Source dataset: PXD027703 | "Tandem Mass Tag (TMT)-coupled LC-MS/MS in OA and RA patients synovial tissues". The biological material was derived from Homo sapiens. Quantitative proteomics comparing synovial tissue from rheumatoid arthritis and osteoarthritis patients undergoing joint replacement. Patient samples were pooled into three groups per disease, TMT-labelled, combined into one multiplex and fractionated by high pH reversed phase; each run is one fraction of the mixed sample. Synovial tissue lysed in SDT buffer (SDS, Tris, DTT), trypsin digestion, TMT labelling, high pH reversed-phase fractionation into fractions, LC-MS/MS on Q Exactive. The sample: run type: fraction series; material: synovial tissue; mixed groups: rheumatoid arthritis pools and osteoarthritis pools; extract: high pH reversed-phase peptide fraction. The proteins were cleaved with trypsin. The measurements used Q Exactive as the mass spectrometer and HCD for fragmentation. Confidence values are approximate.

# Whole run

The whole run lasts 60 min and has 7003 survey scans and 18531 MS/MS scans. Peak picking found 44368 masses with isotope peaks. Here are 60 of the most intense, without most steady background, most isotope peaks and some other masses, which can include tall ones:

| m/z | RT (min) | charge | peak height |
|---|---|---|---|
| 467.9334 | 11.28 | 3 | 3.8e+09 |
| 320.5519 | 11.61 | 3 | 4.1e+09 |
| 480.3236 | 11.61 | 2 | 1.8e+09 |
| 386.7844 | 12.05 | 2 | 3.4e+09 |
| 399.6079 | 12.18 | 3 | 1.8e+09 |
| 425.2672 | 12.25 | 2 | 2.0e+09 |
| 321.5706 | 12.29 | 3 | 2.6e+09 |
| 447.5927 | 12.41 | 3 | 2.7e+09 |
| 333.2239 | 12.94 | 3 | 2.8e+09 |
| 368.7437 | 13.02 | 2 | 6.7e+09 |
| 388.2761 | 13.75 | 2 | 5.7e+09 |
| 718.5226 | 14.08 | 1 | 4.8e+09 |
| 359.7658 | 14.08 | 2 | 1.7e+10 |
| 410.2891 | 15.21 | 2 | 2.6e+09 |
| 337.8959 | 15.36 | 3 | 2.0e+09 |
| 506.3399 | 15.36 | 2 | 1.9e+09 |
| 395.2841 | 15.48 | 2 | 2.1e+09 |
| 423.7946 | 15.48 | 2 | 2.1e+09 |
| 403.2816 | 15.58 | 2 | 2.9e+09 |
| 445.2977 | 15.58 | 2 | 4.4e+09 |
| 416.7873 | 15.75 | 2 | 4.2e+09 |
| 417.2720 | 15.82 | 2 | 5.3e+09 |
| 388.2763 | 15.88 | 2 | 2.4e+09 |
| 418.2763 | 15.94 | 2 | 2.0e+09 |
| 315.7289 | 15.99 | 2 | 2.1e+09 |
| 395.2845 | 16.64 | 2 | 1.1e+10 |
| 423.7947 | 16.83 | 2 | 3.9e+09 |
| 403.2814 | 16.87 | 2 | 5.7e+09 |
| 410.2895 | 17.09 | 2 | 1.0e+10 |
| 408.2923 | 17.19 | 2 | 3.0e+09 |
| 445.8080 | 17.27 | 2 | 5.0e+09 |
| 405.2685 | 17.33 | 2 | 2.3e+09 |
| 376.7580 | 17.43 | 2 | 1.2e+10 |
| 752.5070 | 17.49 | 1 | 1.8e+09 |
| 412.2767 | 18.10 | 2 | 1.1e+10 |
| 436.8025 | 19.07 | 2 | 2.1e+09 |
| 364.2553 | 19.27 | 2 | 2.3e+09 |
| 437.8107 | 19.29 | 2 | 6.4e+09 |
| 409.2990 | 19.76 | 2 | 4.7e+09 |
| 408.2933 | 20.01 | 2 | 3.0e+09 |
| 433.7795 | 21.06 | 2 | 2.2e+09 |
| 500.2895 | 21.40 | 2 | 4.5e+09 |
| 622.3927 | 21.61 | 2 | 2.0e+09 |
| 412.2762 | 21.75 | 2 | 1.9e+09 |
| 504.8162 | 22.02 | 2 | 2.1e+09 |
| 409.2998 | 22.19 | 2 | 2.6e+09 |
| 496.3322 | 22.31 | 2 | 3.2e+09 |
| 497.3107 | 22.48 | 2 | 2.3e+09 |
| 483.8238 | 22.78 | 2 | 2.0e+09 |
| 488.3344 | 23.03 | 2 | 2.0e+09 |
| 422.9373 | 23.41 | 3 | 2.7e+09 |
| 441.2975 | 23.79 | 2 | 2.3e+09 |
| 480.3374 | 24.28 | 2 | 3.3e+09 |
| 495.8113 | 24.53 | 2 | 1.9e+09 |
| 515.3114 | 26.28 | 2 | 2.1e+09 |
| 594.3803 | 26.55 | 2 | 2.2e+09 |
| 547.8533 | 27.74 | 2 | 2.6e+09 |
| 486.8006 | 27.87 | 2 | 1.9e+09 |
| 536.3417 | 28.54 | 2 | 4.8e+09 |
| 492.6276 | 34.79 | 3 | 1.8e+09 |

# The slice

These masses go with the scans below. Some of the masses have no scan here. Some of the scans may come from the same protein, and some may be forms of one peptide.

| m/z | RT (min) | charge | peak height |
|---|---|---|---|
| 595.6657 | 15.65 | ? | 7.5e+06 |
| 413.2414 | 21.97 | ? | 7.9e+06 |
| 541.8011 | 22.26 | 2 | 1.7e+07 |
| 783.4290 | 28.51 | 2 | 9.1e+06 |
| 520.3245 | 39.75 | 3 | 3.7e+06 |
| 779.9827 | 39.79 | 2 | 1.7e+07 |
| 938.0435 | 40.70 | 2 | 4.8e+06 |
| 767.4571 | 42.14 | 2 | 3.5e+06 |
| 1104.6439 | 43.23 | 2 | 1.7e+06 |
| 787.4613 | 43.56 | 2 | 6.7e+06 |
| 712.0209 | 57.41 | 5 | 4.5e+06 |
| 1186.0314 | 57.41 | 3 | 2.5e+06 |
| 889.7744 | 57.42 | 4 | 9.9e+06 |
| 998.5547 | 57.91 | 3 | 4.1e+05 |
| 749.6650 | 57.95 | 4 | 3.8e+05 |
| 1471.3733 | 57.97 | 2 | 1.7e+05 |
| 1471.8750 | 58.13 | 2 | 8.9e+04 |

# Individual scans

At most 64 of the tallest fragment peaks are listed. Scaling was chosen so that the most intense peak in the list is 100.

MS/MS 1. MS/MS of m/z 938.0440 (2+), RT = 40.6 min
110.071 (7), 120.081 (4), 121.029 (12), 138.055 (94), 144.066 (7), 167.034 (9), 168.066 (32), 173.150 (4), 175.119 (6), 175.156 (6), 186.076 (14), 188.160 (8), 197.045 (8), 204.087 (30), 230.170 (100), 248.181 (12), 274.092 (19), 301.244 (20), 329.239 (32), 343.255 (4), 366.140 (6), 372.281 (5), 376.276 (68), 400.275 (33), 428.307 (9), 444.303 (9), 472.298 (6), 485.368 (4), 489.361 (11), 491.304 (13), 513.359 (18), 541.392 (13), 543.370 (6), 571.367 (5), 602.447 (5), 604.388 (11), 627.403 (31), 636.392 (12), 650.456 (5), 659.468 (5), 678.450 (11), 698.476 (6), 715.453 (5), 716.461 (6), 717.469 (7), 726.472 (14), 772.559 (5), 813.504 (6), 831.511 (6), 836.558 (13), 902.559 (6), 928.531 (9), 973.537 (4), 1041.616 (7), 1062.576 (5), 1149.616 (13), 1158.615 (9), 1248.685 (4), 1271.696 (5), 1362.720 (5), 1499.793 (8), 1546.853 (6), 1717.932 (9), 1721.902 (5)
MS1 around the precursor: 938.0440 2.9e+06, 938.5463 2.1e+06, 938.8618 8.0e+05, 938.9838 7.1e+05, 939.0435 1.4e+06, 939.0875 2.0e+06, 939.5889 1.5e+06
Possible identities:
#1 [TMT6plex]-VALNVSC[Carbamidomethyl]ANLLDK[TMT6plex] - very strong, 99%
Protein: Copine-3 (CPNE3, O75131)
Assigned peaks: cleaved tag = 230.17; a1 = 301.24; b1 = 329.24; a2 = 372.28; y1 = 376.28; b2 = 400.28; a3 = 485.37; y2 = 491.30; b3 = 513.36; y3 = 604.39; b4 = 627.40; a5 = 698.48; y4 = 717.47; b5 = 726.47; b6 = 813.50; y5 = 831.51; y6 = 902.56; b7 = 973.54; y7 = 1062.58; y8 = 1149.62; b9 = 1158.62; y9 = 1248.69; b10 = 1271.70; y10 = 1362.72; b12 = 1499.79; y12 = 1546.85

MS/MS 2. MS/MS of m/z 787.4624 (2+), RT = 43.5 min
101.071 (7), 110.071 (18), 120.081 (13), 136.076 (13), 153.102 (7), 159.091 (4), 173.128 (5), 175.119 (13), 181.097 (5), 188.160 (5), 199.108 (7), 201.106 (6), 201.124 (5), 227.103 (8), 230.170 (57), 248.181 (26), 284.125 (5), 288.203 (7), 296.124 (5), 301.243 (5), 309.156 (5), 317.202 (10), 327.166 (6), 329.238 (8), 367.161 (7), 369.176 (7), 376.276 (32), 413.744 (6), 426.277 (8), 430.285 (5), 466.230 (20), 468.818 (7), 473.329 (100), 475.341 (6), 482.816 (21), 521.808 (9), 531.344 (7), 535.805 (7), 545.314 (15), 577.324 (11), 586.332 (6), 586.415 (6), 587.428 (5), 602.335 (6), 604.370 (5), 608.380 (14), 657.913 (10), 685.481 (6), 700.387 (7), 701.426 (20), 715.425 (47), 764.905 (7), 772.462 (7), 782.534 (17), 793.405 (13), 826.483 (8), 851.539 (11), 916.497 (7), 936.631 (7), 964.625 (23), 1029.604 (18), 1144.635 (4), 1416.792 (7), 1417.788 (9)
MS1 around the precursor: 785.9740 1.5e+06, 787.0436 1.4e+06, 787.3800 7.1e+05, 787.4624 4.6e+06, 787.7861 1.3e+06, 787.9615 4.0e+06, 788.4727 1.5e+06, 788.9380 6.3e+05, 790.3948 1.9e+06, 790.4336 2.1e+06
Possible identities:
#1 [TMT6plex]-SLDGISNIGSIIR - very strong, 99%
Protein: Phospholipid scramblase 4 (PLSCR4, Q9NRQ2)
Assigned peaks: y1 = 175.12; cleaved tag = 230.17; y2 = 288.20; b1 = 317.20; b2 = 430.29; b3 = 545.31; b4 = 602.34; b5 = 715.43; y7 = 772.46; b7 = 916.50; y10 = 1029.60; y11 = 1144.64

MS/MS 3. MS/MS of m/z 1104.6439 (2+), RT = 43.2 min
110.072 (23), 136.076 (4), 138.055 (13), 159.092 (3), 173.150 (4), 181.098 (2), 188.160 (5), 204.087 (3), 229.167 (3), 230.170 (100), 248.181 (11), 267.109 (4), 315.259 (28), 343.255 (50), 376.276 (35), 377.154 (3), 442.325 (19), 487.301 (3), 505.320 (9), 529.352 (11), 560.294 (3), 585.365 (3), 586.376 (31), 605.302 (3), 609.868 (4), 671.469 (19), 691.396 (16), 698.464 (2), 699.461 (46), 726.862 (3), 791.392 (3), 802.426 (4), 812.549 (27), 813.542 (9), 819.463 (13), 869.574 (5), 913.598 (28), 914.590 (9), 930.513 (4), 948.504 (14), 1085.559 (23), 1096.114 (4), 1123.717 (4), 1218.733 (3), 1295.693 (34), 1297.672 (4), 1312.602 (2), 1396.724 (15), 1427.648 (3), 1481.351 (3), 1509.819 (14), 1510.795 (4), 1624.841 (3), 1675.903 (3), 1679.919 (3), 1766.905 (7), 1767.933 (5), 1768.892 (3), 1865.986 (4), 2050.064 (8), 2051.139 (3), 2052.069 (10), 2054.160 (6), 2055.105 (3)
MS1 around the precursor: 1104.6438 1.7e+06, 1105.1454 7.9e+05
Possible identities:
#1 [TMT6plex]-IVSGIITPIHEQWEK[TMT6plex] - very strong, 99%
Protein: Proteasome inhibitor PI31 subunit (PSMF1, Q92530)
Assigned peaks: imm(H) = 110.07; imm(W) = 159.09; cleaved tag = 230.17; internal HE = 267.11; a1 = 315.26; b1 = 343.26; y1 = 376.28; b2 = 442.33; y2-H2O = 487.30; y2 = 505.32; b3 = 529.35; b4 = 586.38; internal PIHEQ = 605.30; a5 = 671.47; y3 = 691.40; b5 = 699.46; y4-NH3 = 802.43; b6 = 812.55; y4 = 819.46; b7 = 913.60; y5 = 948.50; y6 = 1085.56; precursor-NH3++ = 1096.11; b9 = 1123.72; y8 = 1295.69; y9 = 1396.72; y10 = 1509.82; y12 = 1679.92

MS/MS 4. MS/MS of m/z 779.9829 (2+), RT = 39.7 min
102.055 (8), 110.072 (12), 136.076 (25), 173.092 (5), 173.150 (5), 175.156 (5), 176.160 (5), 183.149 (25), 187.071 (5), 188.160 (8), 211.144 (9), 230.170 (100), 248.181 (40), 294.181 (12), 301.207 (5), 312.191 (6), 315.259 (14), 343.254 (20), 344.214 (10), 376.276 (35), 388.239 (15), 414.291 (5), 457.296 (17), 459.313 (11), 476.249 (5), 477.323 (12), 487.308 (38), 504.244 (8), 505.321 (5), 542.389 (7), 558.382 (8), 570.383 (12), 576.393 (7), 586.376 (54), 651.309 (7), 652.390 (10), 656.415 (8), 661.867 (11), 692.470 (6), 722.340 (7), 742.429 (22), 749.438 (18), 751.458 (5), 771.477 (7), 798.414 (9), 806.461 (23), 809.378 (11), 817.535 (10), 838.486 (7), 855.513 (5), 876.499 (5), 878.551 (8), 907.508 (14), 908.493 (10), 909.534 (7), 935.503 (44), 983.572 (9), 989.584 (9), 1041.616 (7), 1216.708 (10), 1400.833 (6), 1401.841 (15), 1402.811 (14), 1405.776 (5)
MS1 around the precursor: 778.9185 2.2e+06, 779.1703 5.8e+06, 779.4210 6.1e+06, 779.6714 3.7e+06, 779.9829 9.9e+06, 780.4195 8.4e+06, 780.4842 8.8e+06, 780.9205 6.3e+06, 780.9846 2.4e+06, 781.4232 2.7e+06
Possible identities:
#1 [TMT6plex]-LNIGDLQVTK[TMT6plex] - very strong, 99%
Protein: 26S proteasome non-ATPase regulatory subunit 13 (PSMD13, Q9UNM6)
Assigned peaks: cleaved tag = 230.17; a1 = 315.26; b1 = 343.25; y1 = 376.28; b2 = 457.30; y2-H2O = 459.31; y2 = 477.32; a3 = 542.39; y3-H2O = 558.38; b3 = 570.38; y3 = 576.39; b5 = 742.43; y5 = 817.54; b6-NH3 = 838.49; b6 = 855.51; b7 = 983.57; y7 = 989.58; y9 = 1216.71
Further peaks fit a co-eluting peptide: [TMT6plex]-NC[Carbamidomethyl]FASVFEK[TMT6plex], 2+, precursor 780.42. Ions: b2 = 504.24; y2 = 505.32; b3 = 651.31; y3 = 652.39; y4 = 751.46; b5 = 809.38

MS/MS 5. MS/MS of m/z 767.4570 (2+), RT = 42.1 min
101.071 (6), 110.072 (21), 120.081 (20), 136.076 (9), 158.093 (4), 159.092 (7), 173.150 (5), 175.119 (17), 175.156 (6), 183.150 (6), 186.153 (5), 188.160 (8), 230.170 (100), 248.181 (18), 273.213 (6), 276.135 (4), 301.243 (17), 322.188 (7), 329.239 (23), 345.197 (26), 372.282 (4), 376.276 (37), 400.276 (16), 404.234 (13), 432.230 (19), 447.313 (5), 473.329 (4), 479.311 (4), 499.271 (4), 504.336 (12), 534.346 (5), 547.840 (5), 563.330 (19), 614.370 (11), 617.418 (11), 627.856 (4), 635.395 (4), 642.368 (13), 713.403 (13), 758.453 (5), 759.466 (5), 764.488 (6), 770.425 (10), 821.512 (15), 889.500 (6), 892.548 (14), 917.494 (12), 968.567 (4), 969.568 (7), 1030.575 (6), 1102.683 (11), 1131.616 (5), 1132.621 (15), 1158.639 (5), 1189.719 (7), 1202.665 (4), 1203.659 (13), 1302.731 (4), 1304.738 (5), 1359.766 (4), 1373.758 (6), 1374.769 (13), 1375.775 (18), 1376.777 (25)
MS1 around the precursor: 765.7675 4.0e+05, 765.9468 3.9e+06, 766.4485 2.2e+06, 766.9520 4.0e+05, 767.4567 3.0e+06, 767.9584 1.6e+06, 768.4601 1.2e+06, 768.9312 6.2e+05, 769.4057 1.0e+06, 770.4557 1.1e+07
Possible identities:
#1 [TMT6plex]-DSPIAGFLQK[TMT6plex] - very strong, 99%
Protein: Methylmalonyl-CoA epimerase, mitochondrial (MCEE, Q96PE7)
Assigned peaks: imm(Q) = 101.07; imm(F) = 120.08; cleaved tag = 230.17; internal AGF = 276.14; b1 = 345.20; y1 = 376.28; a2 = 404.23; b2 = 432.23; y2 = 504.34; a4 = 614.37; y3 = 617.42; b4 = 642.37; b5 = 713.40; precursor-H2O++ = 758.45; y4 = 764.49; b6 = 770.43; y5 = 821.51; a7 = 889.50; y6 = 892.55; b7 = 917.49; b8 = 1030.58; y8 = 1102.68; b9 = 1158.64; y9 = 1189.72

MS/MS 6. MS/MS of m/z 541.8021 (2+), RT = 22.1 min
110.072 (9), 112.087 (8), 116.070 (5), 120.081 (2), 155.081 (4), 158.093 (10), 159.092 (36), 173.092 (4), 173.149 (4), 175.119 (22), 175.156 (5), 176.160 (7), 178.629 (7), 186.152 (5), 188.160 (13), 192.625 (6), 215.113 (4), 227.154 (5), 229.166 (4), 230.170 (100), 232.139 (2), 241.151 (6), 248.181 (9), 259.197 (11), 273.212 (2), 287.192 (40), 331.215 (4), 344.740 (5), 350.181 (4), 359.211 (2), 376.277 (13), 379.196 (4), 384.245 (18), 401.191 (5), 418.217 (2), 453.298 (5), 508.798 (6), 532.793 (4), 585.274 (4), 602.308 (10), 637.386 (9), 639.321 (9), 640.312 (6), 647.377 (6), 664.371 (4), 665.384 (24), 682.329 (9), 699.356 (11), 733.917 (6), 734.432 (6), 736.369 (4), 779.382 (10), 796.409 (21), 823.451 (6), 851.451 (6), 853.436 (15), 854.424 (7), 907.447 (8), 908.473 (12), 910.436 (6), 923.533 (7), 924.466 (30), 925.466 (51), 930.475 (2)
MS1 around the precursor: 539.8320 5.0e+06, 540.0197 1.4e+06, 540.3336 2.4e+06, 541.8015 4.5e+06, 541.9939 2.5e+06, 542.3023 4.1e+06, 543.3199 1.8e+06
Possible identities:
#1 [TMT6plex]-GPPPSWGR - very strong, 99%
Protein: Serine/arginine-rich splicing factor 3 (SRSF3, P84103)
Assigned peaks: imm(R-NH3) = 112.09; y1-NH3 = 158.09; imm(W) = 159.09; y1 = 175.12; y2-NH3 = 215.11; cleaved tag = 230.17; y2 = 232.14; a1 = 259.20; b1 = 287.19; y6++ = 350.18; internal PPPS = 379.20; b2 = 384.25; y3-NH3 = 401.19; y3 = 418.22; a3 = 453.30; precursor-H2O++ = 532.79; y5-NH3 = 585.27; y5 = 602.31; a5 = 637.39; b5-H2O = 647.38; b5 = 665.38; y6-NH3 = 682.33; y6 = 699.36; y7-NH3 = 779.38; y7 = 796.41; b6 = 851.45; b7 = 908.47

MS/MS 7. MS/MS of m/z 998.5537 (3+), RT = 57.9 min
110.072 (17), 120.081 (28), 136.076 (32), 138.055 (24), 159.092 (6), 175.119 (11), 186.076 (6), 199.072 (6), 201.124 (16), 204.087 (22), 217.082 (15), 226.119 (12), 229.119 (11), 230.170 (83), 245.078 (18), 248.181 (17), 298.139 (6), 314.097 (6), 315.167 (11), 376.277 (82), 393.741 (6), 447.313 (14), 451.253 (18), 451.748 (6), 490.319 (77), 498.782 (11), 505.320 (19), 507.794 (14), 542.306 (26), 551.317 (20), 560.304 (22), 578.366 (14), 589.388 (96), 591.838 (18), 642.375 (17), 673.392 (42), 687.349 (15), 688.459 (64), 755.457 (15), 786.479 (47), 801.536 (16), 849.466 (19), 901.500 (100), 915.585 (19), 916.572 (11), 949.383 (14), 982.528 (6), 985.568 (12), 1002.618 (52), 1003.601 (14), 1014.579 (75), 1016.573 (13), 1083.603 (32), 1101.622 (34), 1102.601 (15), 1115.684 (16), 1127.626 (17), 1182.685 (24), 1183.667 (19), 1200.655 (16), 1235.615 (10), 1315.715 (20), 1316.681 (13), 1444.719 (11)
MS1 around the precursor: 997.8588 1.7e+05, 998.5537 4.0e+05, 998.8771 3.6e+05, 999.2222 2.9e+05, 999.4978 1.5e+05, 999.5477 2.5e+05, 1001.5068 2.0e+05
Possible identities:
#1 [TMT6plex]-MAQLLDLSVDESEAFLSNLVVNK[TMT6plex] - strong, 90%
Protein: 26S proteasome non-ATPase regulatory subunit 12 (PSMD12, O00232)
Assigned peaks: imm(F) = 120.08; internal ES-H2O = 199.07; internal LS = 201.12; internal ES = 217.08; internal LD = 229.12; cleaved tag = 230.17; internal DE = 245.08; internal LSN = 315.17; y1 = 376.28; y2 = 490.32; b3-H2O = 542.31; b3 = 560.30; y3 = 589.39; b4 = 673.39; y4 = 688.46; b5 = 786.48; y5 = 801.54; b6 = 901.50; y6 = 915.59; y7 = 1002.62; b7 = 1014.58; b8-H2O = 1083.60; b8 = 1101.62; y8 = 1115.68; b9-H2O = 1182.69; b9-NH3 = 1183.67; b10 = 1315.72

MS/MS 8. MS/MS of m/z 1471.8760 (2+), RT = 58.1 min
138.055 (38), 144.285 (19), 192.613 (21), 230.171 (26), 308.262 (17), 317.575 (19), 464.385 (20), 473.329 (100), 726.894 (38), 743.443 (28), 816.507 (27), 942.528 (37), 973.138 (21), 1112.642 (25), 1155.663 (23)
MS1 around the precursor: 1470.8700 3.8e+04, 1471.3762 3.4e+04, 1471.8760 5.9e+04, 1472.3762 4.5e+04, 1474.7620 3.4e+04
Possible identities:
#1 [TMT6plex]-TALLDAAGVASLLTTAEVVVTEIPK[TMT6plex] via the M+2 peak - weak, 60%
Protein: 60 kDa heat shock protein, mitochondrial (HSPD1, P10809), if the peptide is right
Assigned peaks: y2 = 473.33; b5 = 743.44; y5 = 816.51; b8 = 942.53; b10 = 1112.64

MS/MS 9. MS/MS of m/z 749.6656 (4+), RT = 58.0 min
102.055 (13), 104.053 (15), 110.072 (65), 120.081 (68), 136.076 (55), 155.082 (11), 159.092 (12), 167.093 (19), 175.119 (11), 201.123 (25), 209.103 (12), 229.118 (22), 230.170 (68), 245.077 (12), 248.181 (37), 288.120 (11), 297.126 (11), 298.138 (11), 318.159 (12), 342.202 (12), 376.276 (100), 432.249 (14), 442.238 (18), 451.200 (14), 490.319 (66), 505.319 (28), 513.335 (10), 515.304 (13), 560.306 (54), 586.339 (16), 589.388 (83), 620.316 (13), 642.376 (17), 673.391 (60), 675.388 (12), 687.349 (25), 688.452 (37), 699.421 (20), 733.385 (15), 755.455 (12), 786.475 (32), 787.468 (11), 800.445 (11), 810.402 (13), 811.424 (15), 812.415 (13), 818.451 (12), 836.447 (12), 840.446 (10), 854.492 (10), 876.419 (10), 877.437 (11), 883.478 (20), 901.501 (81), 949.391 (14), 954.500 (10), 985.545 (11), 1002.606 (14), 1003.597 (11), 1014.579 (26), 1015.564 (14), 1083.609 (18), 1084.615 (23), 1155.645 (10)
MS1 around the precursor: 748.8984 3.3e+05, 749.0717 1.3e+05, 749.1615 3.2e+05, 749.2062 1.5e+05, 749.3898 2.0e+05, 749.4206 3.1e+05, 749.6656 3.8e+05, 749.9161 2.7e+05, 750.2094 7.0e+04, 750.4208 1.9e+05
Possible identities:
#1 [TMT6plex]-MAQLLDLSVDESEAFLSNLVVNK[TMT6plex] via the M+2 peak - very strong, 98%
Protein: 26S proteasome non-ATPase regulatory subunit 12 (PSMD12, O00232)
Assigned peaks: imm(E) = 102.06; imm(M) = 104.05; imm(F) = 120.08; internal LS = 201.12; internal LD = 229.12; cleaved tag = 230.17; internal DE = 245.08; internal SEA = 288.12; internal LLD = 342.20; y1 = 376.28; b2 = 432.25; y2 = 490.32; b3 = 560.31; y3 = 589.39; b4 = 673.39; y4 = 688.45; b5 = 786.48; b6 = 901.50; y7 = 1002.61; b7 = 1014.58; b8-H2O = 1083.61; b8-H2O isotope = 1084.62

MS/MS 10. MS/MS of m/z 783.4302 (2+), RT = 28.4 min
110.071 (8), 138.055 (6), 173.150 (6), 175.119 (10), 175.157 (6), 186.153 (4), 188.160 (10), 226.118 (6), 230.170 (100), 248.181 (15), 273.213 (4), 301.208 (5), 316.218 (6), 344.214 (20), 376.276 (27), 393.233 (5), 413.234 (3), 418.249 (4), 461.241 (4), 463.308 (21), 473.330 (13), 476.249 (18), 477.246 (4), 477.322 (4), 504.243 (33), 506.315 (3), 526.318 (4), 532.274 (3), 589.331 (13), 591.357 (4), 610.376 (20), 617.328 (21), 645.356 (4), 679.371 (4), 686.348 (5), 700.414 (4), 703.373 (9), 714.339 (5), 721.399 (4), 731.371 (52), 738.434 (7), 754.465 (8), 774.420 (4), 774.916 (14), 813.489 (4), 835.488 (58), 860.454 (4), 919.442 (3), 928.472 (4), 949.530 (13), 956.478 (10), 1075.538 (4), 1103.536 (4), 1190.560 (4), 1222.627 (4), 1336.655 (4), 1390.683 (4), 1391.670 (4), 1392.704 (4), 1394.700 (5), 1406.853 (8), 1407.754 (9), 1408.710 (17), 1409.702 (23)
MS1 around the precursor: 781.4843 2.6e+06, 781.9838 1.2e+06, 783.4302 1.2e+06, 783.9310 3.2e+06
Possible identities:
#1 [TMT6plex]-NC[Carbamidomethyl]LNPQFSK[TMT6plex] - very strong, 99%
Protein: Copine-3 (CPNE3, O75131)
Assigned peaks: internal PQ = 226.12; cleaved tag = 230.17; a1 = 316.22; b1 = 344.21; y1 = 376.28; y5++ = 418.25; y2 = 463.31; a2 = 476.25; b2 = 504.24; a3 = 589.33; y3 = 610.38; b3 = 617.33; a4 = 703.37; b4-NH3 = 714.34; b4 = 731.37; y4 = 738.43; precursor-H2O++ = 774.42; precursor-NH3++ = 774.92; y5 = 835.49; y6 = 949.53; b6 = 956.48

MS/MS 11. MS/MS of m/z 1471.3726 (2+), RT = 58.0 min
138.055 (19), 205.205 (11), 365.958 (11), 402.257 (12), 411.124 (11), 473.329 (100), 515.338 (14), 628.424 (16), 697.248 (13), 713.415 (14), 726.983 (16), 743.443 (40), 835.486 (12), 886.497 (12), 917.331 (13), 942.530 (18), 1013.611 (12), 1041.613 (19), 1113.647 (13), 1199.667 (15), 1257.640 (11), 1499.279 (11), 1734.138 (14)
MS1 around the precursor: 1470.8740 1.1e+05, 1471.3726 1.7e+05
Possible identities:
#1 [TMT6plex]-TALLDAAGVASLLTTAEVVVTEIPK[TMT6plex] via the M+1 peak - strong, 90%
Protein: 60 kDa heat shock protein, mitochondrial (HSPD1, P10809)
Assigned peaks: b2 = 402.26; y2 = 473.33; b3 = 515.34; b4 = 628.42; b5 = 743.44; b8 = 942.53; a9 = 1013.61; b9 = 1041.61; b11 = 1199.67

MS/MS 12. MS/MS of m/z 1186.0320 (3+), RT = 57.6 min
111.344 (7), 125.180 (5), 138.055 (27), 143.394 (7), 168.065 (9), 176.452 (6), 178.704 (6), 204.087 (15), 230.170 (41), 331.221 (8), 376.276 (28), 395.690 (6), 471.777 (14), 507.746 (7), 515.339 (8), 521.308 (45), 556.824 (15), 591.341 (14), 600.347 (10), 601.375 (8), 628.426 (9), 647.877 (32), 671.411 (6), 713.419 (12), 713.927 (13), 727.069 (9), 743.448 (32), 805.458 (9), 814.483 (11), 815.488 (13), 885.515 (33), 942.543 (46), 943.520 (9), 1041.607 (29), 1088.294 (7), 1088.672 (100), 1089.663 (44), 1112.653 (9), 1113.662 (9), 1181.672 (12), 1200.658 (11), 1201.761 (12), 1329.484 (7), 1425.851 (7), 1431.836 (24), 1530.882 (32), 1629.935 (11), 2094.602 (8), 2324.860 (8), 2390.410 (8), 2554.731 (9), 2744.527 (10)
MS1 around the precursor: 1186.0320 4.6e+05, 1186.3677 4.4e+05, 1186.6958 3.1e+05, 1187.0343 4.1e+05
Possible identities:
#1 [TMT6plex]-TALLDAAGVASLLTTAEVVVTEIPK[TMT6plex]EEK[TMT6plex] - very strong, 99%
Protein: 60 kDa heat shock protein, mitochondrial (HSPD1, P10809)
Assigned peaks: cleaved tag = 230.17; b1 = 331.22; y1 = 376.28; b3 = 515.34; y6++ = 601.38; b4 = 628.43; b5 = 743.45; b6 = 814.48; y10++ = 815.49; b7 = 885.52; b8 = 942.54; b9 = 1041.61; y5 = 1088.67; b10 = 1112.65; y16-H2O++ = 1113.66; b11-H2O = 1181.67; y6 = 1201.76; b13 = 1425.85; y8 = 1431.84

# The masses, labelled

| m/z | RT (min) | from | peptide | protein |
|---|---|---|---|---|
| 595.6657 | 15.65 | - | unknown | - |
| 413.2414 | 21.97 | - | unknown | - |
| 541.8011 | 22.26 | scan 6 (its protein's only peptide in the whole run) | [TMT6plex]-GPPPSWGR | SRSF3 (rests on one peptide) |
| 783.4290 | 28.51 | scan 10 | [TMT6plex]-NC[Carbamidomethyl]LNPQFSK[TMT6plex] | CPNE3 |
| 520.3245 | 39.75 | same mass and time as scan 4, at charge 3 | [TMT6plex]-LNIGDLQVTK[TMT6plex] | PSMD13 |
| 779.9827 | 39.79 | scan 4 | [TMT6plex]-LNIGDLQVTK[TMT6plex] | PSMD13 |
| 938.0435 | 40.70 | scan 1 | [TMT6plex]-VALNVSC[Carbamidomethyl]ANLLDK[TMT6plex] | CPNE3 |
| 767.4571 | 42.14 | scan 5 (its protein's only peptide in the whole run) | [TMT6plex]-DSPIAGFLQK[TMT6plex] | MCEE (rests on one peptide) |
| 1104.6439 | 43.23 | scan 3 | [TMT6plex]-IVSGIITPIHEQWEK[TMT6plex] | PSMF1 |
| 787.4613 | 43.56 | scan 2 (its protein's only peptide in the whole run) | [TMT6plex]-SLDGISNIGSIIR | PLSCR4 (rests on one peptide) |
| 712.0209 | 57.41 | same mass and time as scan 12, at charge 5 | [TMT6plex]-TALLDAAGVASLLTTAEVVVTEIPK[TMT6plex]EEK[TMT6plex] | HSPD1 |
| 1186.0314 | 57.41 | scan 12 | [TMT6plex]-TALLDAAGVASLLTTAEVVVTEIPK[TMT6plex]EEK[TMT6plex] | HSPD1 |
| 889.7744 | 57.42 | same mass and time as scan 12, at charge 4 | [TMT6plex]-TALLDAAGVASLLTTAEVVVTEIPK[TMT6plex]EEK[TMT6plex] | HSPD1 |
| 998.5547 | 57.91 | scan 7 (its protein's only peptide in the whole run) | [TMT6plex]-MAQLLDLSVDESEAFLSNLVVNK[TMT6plex] | PSMD12 (rests on one peptide) |
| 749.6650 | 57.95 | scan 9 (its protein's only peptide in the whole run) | [TMT6plex]-MAQLLDLSVDESEAFLSNLVVNK[TMT6plex] via the M+2 peak | PSMD12 (rests on one peptide) |
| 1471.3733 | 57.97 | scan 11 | [TMT6plex]-TALLDAAGVASLLTTAEVVVTEIPK[TMT6plex] via the M+1 peak | HSPD1 |
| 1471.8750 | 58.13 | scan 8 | [TMT6plex]-TALLDAAGVASLLTTAEVVVTEIPK[TMT6plex] via the M+2 peak (uncertain) | HSPD1, if the peptide is right |

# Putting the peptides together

- Scans 1 and 10: 2 peptides of Copine-3 (CPNE3, O75131). These scans cover residues 9-21 and 53-61 of its 537 residues.
- Scans 11 and 12: 2 peptides of 60 kDa heat shock protein, mitochondrial (HSPD1, P10809). These scans cover residues 527-554 of its 573 residues. Scan 8 may belong here too.